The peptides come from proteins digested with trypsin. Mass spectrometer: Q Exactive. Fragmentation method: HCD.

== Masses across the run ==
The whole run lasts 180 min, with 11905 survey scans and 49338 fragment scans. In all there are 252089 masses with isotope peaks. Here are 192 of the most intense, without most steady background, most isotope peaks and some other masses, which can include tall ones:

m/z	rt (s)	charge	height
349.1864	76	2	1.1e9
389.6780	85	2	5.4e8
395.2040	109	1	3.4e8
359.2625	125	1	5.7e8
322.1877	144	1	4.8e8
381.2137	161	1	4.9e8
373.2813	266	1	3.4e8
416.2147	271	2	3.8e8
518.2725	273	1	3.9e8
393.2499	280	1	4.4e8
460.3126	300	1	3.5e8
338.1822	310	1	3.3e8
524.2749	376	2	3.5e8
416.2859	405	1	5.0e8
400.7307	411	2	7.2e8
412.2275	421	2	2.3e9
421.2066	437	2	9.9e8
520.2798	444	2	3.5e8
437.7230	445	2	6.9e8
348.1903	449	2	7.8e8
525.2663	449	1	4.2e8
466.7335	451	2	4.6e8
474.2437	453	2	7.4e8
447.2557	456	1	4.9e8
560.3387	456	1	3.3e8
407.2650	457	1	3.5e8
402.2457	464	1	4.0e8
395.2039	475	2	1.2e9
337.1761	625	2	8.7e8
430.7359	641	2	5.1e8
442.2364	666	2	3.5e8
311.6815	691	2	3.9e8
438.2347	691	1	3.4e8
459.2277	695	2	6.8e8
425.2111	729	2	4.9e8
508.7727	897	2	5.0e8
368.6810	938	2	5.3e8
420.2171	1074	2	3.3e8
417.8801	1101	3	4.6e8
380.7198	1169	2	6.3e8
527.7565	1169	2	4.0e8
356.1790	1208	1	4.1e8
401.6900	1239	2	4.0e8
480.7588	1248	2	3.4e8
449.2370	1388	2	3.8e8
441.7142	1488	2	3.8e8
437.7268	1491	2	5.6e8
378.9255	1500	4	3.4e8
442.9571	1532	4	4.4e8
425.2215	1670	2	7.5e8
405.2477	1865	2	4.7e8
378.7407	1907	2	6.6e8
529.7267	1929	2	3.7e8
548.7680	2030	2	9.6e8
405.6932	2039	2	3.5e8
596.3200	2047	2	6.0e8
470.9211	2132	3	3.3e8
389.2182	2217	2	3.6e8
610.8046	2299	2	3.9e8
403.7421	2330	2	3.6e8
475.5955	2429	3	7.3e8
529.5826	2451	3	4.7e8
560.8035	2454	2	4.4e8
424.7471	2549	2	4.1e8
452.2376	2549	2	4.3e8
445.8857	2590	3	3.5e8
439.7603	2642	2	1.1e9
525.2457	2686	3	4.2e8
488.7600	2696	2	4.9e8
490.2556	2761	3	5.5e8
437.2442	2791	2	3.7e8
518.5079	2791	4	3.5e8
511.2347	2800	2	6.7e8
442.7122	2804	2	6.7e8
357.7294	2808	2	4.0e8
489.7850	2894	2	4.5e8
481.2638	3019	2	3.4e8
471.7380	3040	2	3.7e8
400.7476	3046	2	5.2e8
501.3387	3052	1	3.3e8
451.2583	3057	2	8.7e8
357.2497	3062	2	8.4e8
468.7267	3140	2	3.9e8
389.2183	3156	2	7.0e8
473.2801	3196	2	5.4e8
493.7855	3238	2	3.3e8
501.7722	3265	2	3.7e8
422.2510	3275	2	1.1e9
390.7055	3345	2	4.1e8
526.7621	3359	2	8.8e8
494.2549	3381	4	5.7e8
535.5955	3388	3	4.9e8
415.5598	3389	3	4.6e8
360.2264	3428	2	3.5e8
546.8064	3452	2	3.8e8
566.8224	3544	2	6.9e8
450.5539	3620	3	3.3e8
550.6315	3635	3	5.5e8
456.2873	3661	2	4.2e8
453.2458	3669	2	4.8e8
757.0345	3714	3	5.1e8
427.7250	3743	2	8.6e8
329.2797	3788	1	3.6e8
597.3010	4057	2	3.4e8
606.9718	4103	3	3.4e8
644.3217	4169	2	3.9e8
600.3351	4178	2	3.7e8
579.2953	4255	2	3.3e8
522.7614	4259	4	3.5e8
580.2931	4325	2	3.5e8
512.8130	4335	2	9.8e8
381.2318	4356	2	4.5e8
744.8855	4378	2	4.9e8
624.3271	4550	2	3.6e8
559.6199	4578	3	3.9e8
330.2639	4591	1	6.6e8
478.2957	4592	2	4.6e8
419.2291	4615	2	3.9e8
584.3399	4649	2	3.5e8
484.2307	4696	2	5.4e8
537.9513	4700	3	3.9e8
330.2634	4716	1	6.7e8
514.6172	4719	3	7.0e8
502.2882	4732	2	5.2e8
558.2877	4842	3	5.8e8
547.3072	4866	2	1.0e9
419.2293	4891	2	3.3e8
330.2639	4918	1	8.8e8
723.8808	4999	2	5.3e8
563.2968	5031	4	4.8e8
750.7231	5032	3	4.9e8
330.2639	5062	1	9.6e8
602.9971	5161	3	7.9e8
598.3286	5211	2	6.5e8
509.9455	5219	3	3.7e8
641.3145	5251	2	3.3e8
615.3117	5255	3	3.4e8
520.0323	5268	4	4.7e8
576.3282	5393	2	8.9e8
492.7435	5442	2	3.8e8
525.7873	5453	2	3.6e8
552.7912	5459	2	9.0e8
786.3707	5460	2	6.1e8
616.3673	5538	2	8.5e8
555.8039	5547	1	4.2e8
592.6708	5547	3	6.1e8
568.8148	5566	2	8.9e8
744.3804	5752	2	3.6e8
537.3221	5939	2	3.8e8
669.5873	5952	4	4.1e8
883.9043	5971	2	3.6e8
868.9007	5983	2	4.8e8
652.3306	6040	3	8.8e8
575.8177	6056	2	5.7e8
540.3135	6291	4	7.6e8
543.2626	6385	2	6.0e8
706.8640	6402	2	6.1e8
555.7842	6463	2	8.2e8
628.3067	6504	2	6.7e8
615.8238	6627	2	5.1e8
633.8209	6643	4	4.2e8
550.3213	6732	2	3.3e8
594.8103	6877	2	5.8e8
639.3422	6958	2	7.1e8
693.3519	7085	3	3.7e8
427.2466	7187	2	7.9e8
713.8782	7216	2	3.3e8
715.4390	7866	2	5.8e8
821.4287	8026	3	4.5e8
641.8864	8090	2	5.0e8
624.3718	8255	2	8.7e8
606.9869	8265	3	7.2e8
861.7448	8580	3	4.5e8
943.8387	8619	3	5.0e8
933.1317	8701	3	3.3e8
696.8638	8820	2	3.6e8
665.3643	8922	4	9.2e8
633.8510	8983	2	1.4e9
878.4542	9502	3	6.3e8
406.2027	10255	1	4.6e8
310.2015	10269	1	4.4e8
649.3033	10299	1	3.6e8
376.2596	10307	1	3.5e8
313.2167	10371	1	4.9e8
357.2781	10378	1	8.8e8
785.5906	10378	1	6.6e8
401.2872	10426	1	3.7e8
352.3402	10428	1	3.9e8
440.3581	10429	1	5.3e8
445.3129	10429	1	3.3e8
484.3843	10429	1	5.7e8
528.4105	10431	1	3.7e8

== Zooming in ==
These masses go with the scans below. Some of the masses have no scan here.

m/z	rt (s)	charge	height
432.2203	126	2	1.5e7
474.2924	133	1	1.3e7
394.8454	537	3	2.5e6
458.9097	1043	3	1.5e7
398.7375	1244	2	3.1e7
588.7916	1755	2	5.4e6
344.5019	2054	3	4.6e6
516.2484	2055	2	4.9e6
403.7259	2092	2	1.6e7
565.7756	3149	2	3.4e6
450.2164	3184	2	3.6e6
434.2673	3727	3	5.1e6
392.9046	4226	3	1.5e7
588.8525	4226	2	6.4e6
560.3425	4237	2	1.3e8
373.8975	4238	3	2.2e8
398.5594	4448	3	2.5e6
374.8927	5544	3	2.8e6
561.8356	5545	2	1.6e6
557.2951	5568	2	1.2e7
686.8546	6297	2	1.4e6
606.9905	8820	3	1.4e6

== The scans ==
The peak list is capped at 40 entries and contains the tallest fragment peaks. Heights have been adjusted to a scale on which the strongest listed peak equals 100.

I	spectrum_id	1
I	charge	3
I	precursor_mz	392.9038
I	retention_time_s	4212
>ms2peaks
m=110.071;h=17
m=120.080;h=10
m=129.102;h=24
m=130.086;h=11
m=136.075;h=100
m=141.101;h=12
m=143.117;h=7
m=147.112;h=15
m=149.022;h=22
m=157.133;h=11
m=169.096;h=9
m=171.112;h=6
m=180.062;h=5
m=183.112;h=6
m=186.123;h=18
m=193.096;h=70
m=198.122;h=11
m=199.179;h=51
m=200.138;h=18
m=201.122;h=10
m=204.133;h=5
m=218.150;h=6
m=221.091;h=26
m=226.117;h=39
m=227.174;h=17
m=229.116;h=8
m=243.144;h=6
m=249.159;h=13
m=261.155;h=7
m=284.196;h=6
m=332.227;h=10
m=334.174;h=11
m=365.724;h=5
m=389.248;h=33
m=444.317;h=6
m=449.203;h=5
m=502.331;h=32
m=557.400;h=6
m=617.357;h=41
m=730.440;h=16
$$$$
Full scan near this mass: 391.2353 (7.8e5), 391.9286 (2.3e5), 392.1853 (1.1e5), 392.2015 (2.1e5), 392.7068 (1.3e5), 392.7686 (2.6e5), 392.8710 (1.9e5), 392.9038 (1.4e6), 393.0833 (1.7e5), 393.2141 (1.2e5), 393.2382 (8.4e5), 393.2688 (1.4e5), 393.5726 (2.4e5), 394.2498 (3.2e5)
Explained peaks:
m/z 147.11: y1 +K
m/z 332.23: y2 +K[+57.0215]
m/z 389.25: y3 +G
m/z 502.33: y4 +I
m/z 617.36: y5 +D
m/z 730.44: y6 +I
m/z 365.72: y6(2+)
m/z 227.17: b2 +IL
m/z 284.20: b3 +G
m/z 129.10: y1-H2O
m/z 130.09: y1-NH3
m/z 199.18: a2
m/z 143.12: internal LG-CO
m/z 171.11: internal LG
m/z 193.10: internal GY-CO
m/z 201.12: internal ID-CO
m/z 221.09: internal GY
m/z 229.12: internal ID
m/z 243.14: internal GK[+57.0215]
m/z 334.17: internal LGY
m/z 449.20: internal GYID
m/z 136.08: immonium Y
Likeliest peptide: ILGYIDIGK[+57.0215]K
How sure: favoured, 75%
Other contenders: none of these (outside chance, 25%)

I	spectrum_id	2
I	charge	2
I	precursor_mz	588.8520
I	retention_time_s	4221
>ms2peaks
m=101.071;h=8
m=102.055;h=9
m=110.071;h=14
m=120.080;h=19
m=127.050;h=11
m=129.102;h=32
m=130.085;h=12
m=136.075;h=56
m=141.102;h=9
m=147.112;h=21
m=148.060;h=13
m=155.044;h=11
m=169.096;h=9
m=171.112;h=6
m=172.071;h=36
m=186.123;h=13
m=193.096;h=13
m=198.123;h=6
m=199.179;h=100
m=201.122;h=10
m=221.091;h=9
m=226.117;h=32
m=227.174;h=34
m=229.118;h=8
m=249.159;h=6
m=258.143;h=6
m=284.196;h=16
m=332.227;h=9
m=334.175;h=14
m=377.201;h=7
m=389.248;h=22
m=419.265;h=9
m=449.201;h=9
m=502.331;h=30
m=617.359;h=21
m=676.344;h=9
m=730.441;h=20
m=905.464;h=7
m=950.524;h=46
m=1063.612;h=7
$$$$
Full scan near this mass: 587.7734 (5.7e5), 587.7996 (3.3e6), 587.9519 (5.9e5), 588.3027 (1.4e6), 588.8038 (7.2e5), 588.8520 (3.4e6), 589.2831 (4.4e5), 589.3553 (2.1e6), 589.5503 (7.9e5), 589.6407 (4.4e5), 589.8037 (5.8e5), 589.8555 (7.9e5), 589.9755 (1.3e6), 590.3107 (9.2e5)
Explained peaks:
m/z 147.11: y1 +K
m/z 332.23: y2 +K[+57.0215]
m/z 389.25: y3 +G
m/z 502.33: y4 +I
m/z 617.36: y5 +D
m/z 730.44: y6 +I
m/z 950.52: y8 +GY
m/z 1063.61: y9 +L
m/z 227.17: b2 +IL
m/z 284.20: b3 +G
m/z 129.10: y1-H2O
m/z 130.09: y1-NH3
m/z 199.18: a2
m/z 171.11: internal LG
m/z 193.10: internal GY-CO
m/z 201.12: internal ID-CO
m/z 221.09: internal GY
m/z 229.12: internal ID
m/z 334.18: internal LGY
m/z 449.20: internal GYID
m/z 136.08: immonium Y
Likeliest peptide: ILGYIDIGK[+57.0215]K
How sure: probable, 90%

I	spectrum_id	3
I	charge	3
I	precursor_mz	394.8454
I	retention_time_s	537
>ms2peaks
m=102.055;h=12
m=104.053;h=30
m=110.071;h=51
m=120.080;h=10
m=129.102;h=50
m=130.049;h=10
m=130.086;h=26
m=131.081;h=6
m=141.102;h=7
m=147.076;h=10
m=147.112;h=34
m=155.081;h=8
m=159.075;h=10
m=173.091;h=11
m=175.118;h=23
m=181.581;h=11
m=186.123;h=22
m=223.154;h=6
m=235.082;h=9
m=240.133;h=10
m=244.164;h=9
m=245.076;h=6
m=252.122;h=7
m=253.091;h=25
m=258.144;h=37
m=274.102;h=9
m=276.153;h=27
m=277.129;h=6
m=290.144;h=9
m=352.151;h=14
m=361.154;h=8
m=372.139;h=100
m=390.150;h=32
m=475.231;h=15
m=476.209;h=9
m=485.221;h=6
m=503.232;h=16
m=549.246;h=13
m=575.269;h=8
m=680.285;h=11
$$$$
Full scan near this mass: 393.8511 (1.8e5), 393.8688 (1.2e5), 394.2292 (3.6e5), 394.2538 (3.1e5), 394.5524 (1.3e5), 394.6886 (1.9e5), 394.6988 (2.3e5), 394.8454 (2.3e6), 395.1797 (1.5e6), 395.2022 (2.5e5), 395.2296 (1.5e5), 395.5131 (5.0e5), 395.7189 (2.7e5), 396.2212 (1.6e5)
Explained peaks:
m/z 147.11: y1 +K
m/z 276.15: y2 +E
m/z 549.25: y5 +SAD
m/z 680.29: y6 +M
m/z 253.09: b2 +HD
m/z 390.15: b3 +H
m/z 503.23: b4 +I
m/z 252.12: b4(2+)
m/z 361.15: b6(2+) +MS
m/z 129.10: y1-H2O
m/z 130.09: y1-NH3
m/z 258.14: y2-H2O
m/z 235.08: b2-H2O
m/z 372.14: b3-H2O
m/z 485.22: b4-H2O
m/z 352.15: b6-H2O(2+)
m/z 131.08: internal SA-CO
m/z 159.08: internal SA
m/z 245.08: internal DE
m/z 274.10: internal SAD
m/z 102.06: immonium E
m/z 104.05: immonium M
m/z 110.07: immonium H
Likeliest peptide: HDHIMSADEK
How sure: secure, 99%

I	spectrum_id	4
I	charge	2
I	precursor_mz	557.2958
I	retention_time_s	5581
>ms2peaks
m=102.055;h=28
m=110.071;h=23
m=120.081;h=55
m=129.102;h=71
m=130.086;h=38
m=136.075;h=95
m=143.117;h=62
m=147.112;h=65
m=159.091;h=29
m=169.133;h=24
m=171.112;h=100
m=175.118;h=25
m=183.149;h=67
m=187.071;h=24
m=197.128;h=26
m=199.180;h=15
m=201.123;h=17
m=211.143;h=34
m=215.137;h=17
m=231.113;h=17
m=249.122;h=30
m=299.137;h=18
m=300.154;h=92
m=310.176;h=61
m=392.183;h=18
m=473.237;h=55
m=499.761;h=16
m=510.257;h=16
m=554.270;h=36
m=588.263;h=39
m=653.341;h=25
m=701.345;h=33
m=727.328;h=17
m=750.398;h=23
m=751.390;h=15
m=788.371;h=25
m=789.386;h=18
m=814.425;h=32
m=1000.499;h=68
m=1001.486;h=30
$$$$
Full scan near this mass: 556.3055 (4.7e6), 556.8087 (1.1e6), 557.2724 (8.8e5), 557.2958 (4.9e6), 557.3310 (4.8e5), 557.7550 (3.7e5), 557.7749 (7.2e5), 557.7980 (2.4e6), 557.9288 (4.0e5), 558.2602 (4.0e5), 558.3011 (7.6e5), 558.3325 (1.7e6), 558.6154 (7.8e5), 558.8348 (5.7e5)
Explained peaks:
m/z 147.11: y1 +K
m/z 310.18: y2 +Y
m/z 473.24: y3 +Y
m/z 588.26: y4 +D
m/z 701.35: y5 +L
m/z 814.43: y6 +L
m/z 1000.50: y8 +GE
m/z 171.11: b2 +IG
m/z 300.15: b3 +E
m/z 129.10: y1-H2O
m/z 130.09: y1-NH3
m/z 143.12: a2
m/z 187.07: internal GE
m/z 392.18: internal LDY
m/z 102.06: immonium E
m/z 136.08: immonium Y
Likeliest peptide: IGELLDYYK
How sure: secure, 99%

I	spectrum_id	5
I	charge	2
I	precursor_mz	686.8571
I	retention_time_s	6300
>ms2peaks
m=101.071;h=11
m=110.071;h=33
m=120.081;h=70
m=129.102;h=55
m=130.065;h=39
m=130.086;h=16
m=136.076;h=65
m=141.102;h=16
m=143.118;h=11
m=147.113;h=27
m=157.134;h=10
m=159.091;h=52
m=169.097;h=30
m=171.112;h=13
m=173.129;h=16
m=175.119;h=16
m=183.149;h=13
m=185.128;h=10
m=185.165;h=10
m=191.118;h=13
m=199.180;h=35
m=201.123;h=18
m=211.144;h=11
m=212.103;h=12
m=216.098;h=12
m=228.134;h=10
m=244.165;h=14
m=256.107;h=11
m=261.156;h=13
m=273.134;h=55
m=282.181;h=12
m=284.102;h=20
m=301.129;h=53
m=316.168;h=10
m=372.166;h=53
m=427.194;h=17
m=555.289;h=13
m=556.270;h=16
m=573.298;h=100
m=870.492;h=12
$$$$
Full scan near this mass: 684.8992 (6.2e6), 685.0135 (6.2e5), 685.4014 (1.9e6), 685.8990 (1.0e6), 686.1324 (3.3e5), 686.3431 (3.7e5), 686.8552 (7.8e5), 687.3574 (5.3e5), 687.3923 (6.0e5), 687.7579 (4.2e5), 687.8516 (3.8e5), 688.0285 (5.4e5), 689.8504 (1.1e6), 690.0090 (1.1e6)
Explained peaks:
m/z 147.11: y1 +K
m/z 261.16: y2 +N
m/z 573.30: y5 +PNT
m/z 301.13: b2 +NW
m/z 372.17: b3 +A
m/z 129.10: y1-H2O
m/z 130.09: y1-NH3
m/z 555.29: y5-H2O
m/z 556.27: y5-NH3
m/z 284.10: b2-NH3
m/z 273.13: a2
m/z 157.13: internal LA-CO
m/z 183.15: internal IP-CO
m/z 185.13: internal LA
m/z 211.14: internal IP
m/z 212.10: internal PN
m/z 216.10: internal NT
m/z 282.18: internal AIP
m/z 316.17: internal AML
m/z 427.19: internal PNTN
m/z 159.09: immonium W
Likeliest peptide: NWAMLAIPNTNK
How sure: secure, 99%

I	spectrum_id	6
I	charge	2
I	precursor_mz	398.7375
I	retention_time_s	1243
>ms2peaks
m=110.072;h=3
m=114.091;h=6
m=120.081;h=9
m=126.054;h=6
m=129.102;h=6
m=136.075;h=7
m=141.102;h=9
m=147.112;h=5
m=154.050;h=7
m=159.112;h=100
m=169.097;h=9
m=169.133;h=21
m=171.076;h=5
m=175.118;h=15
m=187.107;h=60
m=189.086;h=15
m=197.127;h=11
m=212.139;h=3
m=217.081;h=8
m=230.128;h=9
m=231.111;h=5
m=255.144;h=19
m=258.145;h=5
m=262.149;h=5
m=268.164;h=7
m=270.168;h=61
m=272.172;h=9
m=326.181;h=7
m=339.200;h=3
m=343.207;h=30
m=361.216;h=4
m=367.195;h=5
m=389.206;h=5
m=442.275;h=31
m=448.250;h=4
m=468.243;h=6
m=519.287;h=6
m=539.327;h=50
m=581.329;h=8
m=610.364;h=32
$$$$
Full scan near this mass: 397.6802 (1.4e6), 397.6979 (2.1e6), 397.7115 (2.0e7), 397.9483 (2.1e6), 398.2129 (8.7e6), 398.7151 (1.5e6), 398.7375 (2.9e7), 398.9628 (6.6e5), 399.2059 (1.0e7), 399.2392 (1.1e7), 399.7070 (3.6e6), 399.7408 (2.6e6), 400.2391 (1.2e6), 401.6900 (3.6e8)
Explained peaks:
m/z 175.12: y1 +R
m/z 272.17: y2 +P
m/z 343.21: y3 +A
m/z 442.28: y4 +V
m/z 539.33: y5 +P
m/z 270.17: y5(2+)
m/z 610.36: y6 +A
m/z 187.11: b2 +SV
m/z 258.15: b3 +A
m/z 255.14: y2-NH3
m/z 326.18: y3-NH3
m/z 169.10: b2-H2O
m/z 159.11: a2
m/z 169.13: internal PV-CO
m/z 197.13: internal PV
m/z 268.16: internal VAP
m/z 339.20: internal APVA
Likeliest peptide: SVAPVAPR
How sure: secure, 99%

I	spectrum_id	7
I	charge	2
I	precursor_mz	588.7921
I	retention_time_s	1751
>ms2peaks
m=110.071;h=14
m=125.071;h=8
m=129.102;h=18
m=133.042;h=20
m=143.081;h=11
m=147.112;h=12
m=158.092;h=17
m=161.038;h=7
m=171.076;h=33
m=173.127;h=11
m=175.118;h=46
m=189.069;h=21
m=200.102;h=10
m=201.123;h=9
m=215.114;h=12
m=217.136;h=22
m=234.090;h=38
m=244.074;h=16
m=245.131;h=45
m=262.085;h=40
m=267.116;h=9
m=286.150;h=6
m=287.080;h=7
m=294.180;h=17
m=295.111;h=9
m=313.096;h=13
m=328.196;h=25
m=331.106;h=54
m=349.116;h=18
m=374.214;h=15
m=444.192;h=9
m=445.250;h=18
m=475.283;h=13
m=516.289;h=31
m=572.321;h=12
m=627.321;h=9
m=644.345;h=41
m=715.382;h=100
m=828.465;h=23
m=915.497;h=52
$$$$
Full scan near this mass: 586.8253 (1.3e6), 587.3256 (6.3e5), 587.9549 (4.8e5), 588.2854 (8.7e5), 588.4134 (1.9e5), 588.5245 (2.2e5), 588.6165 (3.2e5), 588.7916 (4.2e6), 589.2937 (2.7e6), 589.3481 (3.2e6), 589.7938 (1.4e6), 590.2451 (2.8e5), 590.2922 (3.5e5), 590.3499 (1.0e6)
Explained peaks:
m/z 175.12: y1 +R
m/z 374.21: y3 +AQ
m/z 445.25: y4 +A
m/z 516.29: y5 +A
m/z 644.35: y6 +Q
m/z 715.38: y7 +A
m/z 828.47: y8 +I
m/z 915.50: y9 +S
m/z 262.09: b2 +C[+57.0215]T
m/z 349.12: b3 +S
m/z 158.09: y1-NH3
m/z 286.15: y2-NH3
m/z 627.32: y6-NH3
m/z 244.07: b2-H2O
m/z 331.11: b3-H2O
m/z 444.19: b4-H2O
m/z 133.04: a1
m/z 234.09: a2
m/z 143.08: internal AA
m/z 173.13: internal SI-CO
m/z 200.10: internal AQ
m/z 201.12: internal SI
Likeliest peptide: C[+57.0215]TSIAQAAAQR
How sure: secure, 99%

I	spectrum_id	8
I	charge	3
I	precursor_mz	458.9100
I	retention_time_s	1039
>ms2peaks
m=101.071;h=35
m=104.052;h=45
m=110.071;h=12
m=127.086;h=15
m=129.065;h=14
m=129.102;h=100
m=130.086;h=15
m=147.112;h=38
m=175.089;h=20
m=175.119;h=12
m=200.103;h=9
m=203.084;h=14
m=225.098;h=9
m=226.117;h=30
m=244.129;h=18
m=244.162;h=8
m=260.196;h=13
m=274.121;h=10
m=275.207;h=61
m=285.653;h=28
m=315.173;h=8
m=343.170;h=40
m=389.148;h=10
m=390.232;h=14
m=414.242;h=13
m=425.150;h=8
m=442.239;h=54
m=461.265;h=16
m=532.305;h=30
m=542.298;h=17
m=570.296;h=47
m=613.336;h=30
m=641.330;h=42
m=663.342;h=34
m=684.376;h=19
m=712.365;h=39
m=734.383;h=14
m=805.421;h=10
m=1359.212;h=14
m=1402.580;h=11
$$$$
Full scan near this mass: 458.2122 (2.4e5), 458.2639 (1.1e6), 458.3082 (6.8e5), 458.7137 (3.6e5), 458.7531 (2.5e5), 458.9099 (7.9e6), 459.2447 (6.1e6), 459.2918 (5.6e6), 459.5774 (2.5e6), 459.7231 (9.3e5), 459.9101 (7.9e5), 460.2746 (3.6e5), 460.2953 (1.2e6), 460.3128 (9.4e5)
Explained peaks:
m/z 147.11: y1 +K
m/z 275.21: y2 +K
m/z 390.23: y3 +D
m/z 461.27: y4 +A
m/z 532.31: y5 +A
m/z 663.34: y6 +M
m/z 734.38: y7 +A
m/z 805.42: y8 +A
m/z 343.17: b3 +RGE
m/z 442.24: b4 +V
m/z 570.30: b5 +Q
m/z 285.65: b5(2+)
m/z 641.33: b6 +A
m/z 712.37: b7 +A
m/z 129.10: y1-H2O
m/z 130.09: y1-NH3
m/z 315.17: a3
m/z 414.24: a4
m/z 542.30: a5
m/z 613.34: a6
m/z 684.38: a7
m/z 175.09: internal AM-CO
m/z 200.10: internal QA
m/z 203.08: internal AM
m/z 244.13: internal DK
m/z 274.12: internal AAM
m/z 389.15: internal MAAD
m/z 101.07: immonium Q
m/z 104.05: immonium M
Likeliest peptide: RGEVQAAMAADKK
How sure: secure, 99%

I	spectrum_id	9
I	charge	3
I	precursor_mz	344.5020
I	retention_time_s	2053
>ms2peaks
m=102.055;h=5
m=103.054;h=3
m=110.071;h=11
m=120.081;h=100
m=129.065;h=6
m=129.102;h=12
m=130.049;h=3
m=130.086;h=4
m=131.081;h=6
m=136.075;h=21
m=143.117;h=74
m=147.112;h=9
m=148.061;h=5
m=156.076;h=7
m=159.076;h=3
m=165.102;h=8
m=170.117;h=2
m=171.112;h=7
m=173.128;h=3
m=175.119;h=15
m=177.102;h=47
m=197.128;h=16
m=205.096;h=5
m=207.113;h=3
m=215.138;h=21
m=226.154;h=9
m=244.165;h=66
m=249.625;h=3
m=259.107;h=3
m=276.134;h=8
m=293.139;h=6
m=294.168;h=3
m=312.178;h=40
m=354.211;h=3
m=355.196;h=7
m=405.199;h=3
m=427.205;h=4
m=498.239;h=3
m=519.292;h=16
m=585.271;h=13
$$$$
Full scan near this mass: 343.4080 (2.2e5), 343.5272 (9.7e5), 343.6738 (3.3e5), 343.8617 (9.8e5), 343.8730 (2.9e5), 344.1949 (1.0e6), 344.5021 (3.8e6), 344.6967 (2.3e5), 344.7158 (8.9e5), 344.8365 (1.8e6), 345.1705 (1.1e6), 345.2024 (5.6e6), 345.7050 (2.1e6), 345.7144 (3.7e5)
Explained peaks:
m/z 175.12: y1 +R
m/z 312.18: y2 +H
m/z 427.21: y3 +D
m/z 498.24: y4 +A
m/z 249.63: y4(2+)
m/z 585.27: y5 +S
m/z 293.14: y5(2+)
m/z 205.10: b2 +GF
m/z 294.17: y2-H2O
m/z 405.20: y7-H2O(2+)
m/z 177.10: a2
m/z 131.08: internal SA-CO
m/z 159.08: internal SA
m/z 102.06: immonium E
m/z 110.07: immonium H
m/z 120.08: immonium F
Likeliest peptide: GFEISADHR
How sure: secure, 99%

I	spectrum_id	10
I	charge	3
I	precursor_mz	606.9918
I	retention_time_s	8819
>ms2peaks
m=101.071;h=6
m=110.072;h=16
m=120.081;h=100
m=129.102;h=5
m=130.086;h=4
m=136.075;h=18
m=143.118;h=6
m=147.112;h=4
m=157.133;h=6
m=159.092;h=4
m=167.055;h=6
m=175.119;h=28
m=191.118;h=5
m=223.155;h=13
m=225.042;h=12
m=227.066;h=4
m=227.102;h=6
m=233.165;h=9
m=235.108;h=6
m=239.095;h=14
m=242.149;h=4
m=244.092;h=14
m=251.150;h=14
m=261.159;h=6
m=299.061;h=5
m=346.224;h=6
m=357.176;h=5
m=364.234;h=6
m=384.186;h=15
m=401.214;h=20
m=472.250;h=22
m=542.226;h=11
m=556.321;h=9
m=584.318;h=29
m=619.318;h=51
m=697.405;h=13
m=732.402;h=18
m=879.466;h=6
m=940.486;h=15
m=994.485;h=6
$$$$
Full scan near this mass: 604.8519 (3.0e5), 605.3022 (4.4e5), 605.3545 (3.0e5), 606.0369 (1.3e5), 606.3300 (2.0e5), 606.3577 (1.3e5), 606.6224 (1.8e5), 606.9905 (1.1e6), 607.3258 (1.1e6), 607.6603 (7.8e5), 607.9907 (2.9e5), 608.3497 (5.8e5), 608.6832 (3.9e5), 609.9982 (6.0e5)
Explained peaks:
m/z 175.12: y1 +R
m/z 401.21: y3 +PE
m/z 472.25: y4 +A
m/z 619.32: y5 +F
m/z 732.40: y6 +L
m/z 879.47: y7 +F
m/z 251.15: b2 +HI
m/z 364.23: b3 +I
m/z 584.32: b5 +GY
m/z 697.41: b6 +L
m/z 940.49: b8 +QD
m/z 384.19: y3-NH3
m/z 346.22: b3-H2O
m/z 223.16: a2
m/z 556.32: a5
m/z 227.10: internal PE
m/z 233.17: internal FL-CO
m/z 242.15: internal LQ
m/z 244.09: internal QD
m/z 261.16: internal FL
m/z 357.18: internal LQD
m/z 101.07: immonium Q
m/z 110.07: immonium H
m/z 120.08: immonium F
m/z 136.08: immonium Y
Likeliest peptide: HIIGYLQDFLFAPER
How sure: secure, 99%

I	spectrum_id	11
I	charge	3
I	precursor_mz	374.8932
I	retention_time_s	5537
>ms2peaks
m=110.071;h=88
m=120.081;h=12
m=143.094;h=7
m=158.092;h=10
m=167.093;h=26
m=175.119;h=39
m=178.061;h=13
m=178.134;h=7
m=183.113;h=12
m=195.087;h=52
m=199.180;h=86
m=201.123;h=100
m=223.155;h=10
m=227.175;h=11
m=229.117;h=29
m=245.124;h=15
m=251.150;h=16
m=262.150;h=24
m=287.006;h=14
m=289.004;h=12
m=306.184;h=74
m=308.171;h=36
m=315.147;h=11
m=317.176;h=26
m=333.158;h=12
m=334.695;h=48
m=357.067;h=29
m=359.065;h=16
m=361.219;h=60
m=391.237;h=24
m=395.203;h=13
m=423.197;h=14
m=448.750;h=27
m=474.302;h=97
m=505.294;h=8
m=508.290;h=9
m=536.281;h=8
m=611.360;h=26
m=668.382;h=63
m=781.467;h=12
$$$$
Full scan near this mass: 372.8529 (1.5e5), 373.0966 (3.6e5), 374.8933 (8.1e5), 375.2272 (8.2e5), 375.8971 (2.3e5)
Explained peaks:
m/z 175.12: y1 +R
m/z 262.15: y2 +S
m/z 361.22: y3 +V
m/z 474.30: y4 +L
m/z 611.36: y5 +H
m/z 306.18: y5(2+)
m/z 668.38: y6 +G
m/z 334.70: y6(2+)
m/z 781.47: y7 +L
m/z 391.24: y7(2+)
m/z 448.75: y8(2+) +D
m/z 505.29: y9(2+) +L
m/z 227.18: b2 +LL
m/z 158.09: y1-NH3
m/z 245.12: y2-NH3
m/z 199.18: a2
m/z 167.09: internal GH-CO
m/z 195.09: internal GH
m/z 201.12: internal LD-CO
m/z 223.16: internal HL-CO
m/z 229.12: internal LD
m/z 251.15: internal HL
m/z 308.17: internal LGH
m/z 423.20: internal DLGH
m/z 110.07: immonium H
Likeliest peptide: LLDLGHLVSR
How sure: secure, 99%

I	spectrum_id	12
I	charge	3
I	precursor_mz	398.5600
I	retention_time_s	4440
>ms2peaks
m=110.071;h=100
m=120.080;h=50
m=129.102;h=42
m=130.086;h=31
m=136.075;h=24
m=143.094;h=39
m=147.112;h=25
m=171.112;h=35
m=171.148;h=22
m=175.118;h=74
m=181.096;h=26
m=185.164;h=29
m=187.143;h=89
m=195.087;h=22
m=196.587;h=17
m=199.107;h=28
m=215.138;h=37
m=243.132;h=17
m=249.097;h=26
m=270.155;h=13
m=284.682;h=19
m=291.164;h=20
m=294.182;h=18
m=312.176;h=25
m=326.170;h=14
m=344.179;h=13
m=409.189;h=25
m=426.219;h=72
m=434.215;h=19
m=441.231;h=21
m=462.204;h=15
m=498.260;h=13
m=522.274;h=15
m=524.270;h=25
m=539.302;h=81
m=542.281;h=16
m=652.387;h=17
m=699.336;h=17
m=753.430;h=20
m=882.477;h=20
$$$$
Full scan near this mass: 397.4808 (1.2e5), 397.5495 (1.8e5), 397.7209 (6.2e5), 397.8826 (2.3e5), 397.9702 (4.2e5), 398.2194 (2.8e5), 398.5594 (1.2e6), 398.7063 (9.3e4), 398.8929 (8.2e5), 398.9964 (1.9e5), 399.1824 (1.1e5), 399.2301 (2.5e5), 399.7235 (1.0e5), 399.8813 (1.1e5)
Explained peaks:
m/z 175.12: y1 +R
m/z 312.18: y2 +H
m/z 426.22: y3 +N
m/z 539.30: y4 +L
m/z 270.16: y4(2+)
m/z 652.39: y5 +I
m/z 753.43: y6 +T
m/z 199.11: b2 +PT
m/z 441.23: b4 +LE
m/z 542.28: b5 +T
m/z 409.19: y3-NH3
m/z 522.27: y4-NH3
m/z 181.10: b2-H2O
m/z 294.18: b3-H2O
m/z 524.27: b5-H2O
m/z 171.11: a2
m/z 187.14: internal TL-CO
m/z 215.14: internal TL
m/z 243.13: internal LE
m/z 326.17: internal TLE-H2O
m/z 344.18: internal TLE
m/z 110.07: immonium H
Likeliest peptide: PTLETILNHR
How sure: secure, 99%

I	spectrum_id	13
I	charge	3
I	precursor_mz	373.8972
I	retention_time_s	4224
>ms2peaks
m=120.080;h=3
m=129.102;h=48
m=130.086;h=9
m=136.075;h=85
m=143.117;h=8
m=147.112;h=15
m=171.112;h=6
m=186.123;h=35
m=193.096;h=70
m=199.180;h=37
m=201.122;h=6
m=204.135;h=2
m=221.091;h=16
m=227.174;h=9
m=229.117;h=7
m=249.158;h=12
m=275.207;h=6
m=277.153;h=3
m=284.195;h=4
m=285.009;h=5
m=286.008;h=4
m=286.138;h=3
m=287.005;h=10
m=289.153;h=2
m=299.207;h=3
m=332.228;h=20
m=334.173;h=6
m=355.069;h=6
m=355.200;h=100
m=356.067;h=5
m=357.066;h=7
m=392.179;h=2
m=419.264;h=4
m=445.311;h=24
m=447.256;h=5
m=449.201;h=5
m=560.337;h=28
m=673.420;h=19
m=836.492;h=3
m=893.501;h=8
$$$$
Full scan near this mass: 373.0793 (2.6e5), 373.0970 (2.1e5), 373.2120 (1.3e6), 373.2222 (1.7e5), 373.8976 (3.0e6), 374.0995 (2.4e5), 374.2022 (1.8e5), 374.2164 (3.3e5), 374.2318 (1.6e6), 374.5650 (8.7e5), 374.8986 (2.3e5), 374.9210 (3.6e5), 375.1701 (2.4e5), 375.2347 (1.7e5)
Against scan 2, the neutral mass is about 57.02 Da lighter. The peaks in common include scan 2's b2, b3 and y1. Shifted by that mass: scan 2's y2 to 275.21, y3 to 332.23, y4 to 445.31, y6 to 673.42, y8 to 893.50.
Explained peaks:
m/z 147.11: y1 +K
m/z 275.21: y2 +K
m/z 332.23: y3 +G
m/z 445.31: y4 +I
m/z 673.42: y6 +ID
m/z 893.50: y8 +GY
m/z 227.17: b2 +IL
m/z 284.20: b3 +G
m/z 447.26: b4 +Y
m/z 560.34: b5 +I
m/z 129.10: y1-H2O
m/z 130.09: y1-NH3
m/z 199.18: a2
m/z 419.26: a4
m/z 143.12: internal LG-CO
m/z 171.11: internal LG
m/z 186.12: internal GK
m/z 193.10: internal GY-CO
m/z 201.12: internal ID-CO
m/z 221.09: internal GY
m/z 229.12: internal ID
m/z 249.16: internal YI-CO
m/z 277.15: internal YI
m/z 286.14: internal DIG
m/z 299.21: internal IGK
m/z 334.17: internal LGY
m/z 392.18: internal YID
m/z 449.20: internal GYID
m/z 136.08: immonium Y
Likeliest peptide: ILGYIDIGKK
How sure: secure, 99%

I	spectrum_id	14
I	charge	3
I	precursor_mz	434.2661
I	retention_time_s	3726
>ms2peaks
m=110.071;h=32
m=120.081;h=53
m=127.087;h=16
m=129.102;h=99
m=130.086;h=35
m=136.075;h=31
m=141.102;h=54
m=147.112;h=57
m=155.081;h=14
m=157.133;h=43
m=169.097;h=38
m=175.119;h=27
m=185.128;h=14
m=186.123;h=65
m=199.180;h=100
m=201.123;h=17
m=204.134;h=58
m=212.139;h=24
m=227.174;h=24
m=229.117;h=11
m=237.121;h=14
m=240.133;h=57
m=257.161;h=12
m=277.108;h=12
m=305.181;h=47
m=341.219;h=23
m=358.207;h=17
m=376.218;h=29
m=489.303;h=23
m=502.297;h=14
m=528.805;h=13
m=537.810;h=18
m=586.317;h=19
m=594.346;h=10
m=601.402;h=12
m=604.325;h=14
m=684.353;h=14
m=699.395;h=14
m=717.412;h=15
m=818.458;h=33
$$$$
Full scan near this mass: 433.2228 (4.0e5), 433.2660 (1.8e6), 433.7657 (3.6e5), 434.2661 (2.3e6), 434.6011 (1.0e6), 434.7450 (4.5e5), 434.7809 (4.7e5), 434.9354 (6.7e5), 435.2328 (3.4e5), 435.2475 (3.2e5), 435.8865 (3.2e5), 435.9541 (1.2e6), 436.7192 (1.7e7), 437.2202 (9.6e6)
Explained peaks:
m/z 147.11: y1 +K
m/z 204.13: y2 +G
m/z 305.18: y3 +T
m/z 376.22: y4 +A
m/z 489.30: y5 +L
m/z 604.33: y6 +D
m/z 717.41: y7 +L
m/z 818.46: y8 +T
m/z 537.81: y10(2+) +AK[+57.0215]
m/z 594.35: y11(2+) +L
m/z 227.17: b2 +LL
m/z 129.10: y1-H2O
m/z 130.09: y1-NH3
m/z 186.12: y2-H2O
m/z 358.21: y4-H2O
m/z 586.32: y6-H2O
m/z 699.40: y7-H2O
m/z 528.81: y10-H2O(2+)
m/z 199.18: a2
m/z 157.13: internal LA-CO
m/z 185.13: internal LA
m/z 201.12: internal LD-CO
m/z 229.12: internal LD
m/z 257.16: internal AK[+57.0215]
Likeliest peptide: LLAK[+57.0215]TLDLATGK
How sure: favoured, 75%
Other contenders: none of these (outside chance, 25%)

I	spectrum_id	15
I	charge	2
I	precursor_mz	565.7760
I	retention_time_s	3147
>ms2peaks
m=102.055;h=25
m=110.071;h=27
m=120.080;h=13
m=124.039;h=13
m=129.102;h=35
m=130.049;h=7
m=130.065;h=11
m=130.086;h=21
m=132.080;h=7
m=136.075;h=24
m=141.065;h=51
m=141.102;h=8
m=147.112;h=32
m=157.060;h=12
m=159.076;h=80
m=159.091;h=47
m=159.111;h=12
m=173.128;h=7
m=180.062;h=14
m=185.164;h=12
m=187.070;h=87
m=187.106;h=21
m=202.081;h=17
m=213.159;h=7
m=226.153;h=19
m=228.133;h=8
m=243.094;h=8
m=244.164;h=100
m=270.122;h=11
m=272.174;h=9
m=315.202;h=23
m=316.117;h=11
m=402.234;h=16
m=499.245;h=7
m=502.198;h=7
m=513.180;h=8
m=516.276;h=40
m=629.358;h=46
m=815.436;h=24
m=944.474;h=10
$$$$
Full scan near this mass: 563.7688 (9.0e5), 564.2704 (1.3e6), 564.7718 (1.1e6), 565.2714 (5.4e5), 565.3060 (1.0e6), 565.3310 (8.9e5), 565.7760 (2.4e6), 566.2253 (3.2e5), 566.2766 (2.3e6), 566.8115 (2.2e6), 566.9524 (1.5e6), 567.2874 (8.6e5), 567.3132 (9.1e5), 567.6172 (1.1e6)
Explained peaks:
m/z 147.11: y1 +K
m/z 244.16: y2 +P
m/z 315.20: y3 +A
m/z 402.23: y4 +S
m/z 516.28: y5 +N
m/z 629.36: y6 +I
m/z 815.44: y7 +W
m/z 944.47: y8 +E
m/z 187.07: b2 +GE
m/z 129.10: y1-H2O
m/z 130.09: y1-NH3
m/z 226.15: y2-H2O
m/z 499.25: y5-NH3
m/z 159.08: a2
m/z 202.08: internal NS
m/z 228.13: internal IN
m/z 102.06: immonium E
m/z 159.09: immonium W
Likeliest peptide: GEEWINSAPK
How sure: secure, 99%

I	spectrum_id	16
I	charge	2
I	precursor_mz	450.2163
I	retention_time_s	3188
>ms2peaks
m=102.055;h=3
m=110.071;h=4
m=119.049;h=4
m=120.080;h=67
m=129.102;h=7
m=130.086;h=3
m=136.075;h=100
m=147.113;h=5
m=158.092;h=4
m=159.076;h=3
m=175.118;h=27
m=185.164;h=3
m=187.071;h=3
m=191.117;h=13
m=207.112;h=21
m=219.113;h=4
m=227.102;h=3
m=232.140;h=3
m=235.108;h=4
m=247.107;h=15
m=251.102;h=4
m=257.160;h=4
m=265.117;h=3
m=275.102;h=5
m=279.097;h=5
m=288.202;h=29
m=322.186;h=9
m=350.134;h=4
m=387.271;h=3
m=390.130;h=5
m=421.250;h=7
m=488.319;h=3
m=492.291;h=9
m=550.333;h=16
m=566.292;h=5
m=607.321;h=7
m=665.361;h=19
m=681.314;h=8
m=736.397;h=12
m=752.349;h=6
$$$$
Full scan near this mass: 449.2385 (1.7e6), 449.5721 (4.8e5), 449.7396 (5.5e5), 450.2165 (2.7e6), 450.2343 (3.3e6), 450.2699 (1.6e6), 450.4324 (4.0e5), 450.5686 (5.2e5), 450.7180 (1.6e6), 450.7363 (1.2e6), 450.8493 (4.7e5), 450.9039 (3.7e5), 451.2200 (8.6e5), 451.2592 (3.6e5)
Explained peaks:
m/z 175.12: y1 +R
m/z 421.25: y3 +FV
m/z 752.35: y6 +SDE
m/z 235.11: b2 +FS
m/z 350.13: b3 +D
m/z 158.09: y1-NH3
m/z 257.16: y2-NH3
m/z 207.11: a2
m/z 102.06: immonium E
m/z 120.08: immonium F
Likeliest peptide: FSDEFVR
How sure: uncertain, 50%
Other contenders: none of these (uncertain, 50%)
Probable co-eluting peptide: YADYLVR (2+, m/z 450.23): y3 387.27, y4 550.33, y5 665.36, y6 736.40

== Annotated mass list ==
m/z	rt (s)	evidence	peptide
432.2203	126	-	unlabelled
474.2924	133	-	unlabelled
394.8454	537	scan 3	HDHIMSADEK
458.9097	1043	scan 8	RGEVQAAMAADKK
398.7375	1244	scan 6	SVAPVAPR
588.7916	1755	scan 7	C[+57.0215]TSIAQAAAQR
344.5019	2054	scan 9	GFEISADHR
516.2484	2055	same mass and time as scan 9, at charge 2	GFEISADHR
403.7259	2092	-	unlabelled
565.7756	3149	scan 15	GEEWINSAPK
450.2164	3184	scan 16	FSDEFVR (only a guess)
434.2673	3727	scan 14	LLAK[+57.0215]TLDLATGK (uncertain)
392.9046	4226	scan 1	ILGYIDIGK[+57.0215]K (uncertain)
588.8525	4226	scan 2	ILGYIDIGK[+57.0215]K
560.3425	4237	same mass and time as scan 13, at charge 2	ILGYIDIGKK
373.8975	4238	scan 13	ILGYIDIGKK
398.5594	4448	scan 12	PTLETILNHR
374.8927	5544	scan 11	LLDLGHLVSR
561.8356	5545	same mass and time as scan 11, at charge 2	LLDLGHLVSR
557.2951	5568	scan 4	IGELLDYYK
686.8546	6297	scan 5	NWAMLAIPNTNK
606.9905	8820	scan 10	HIIGYLQDFLFAPER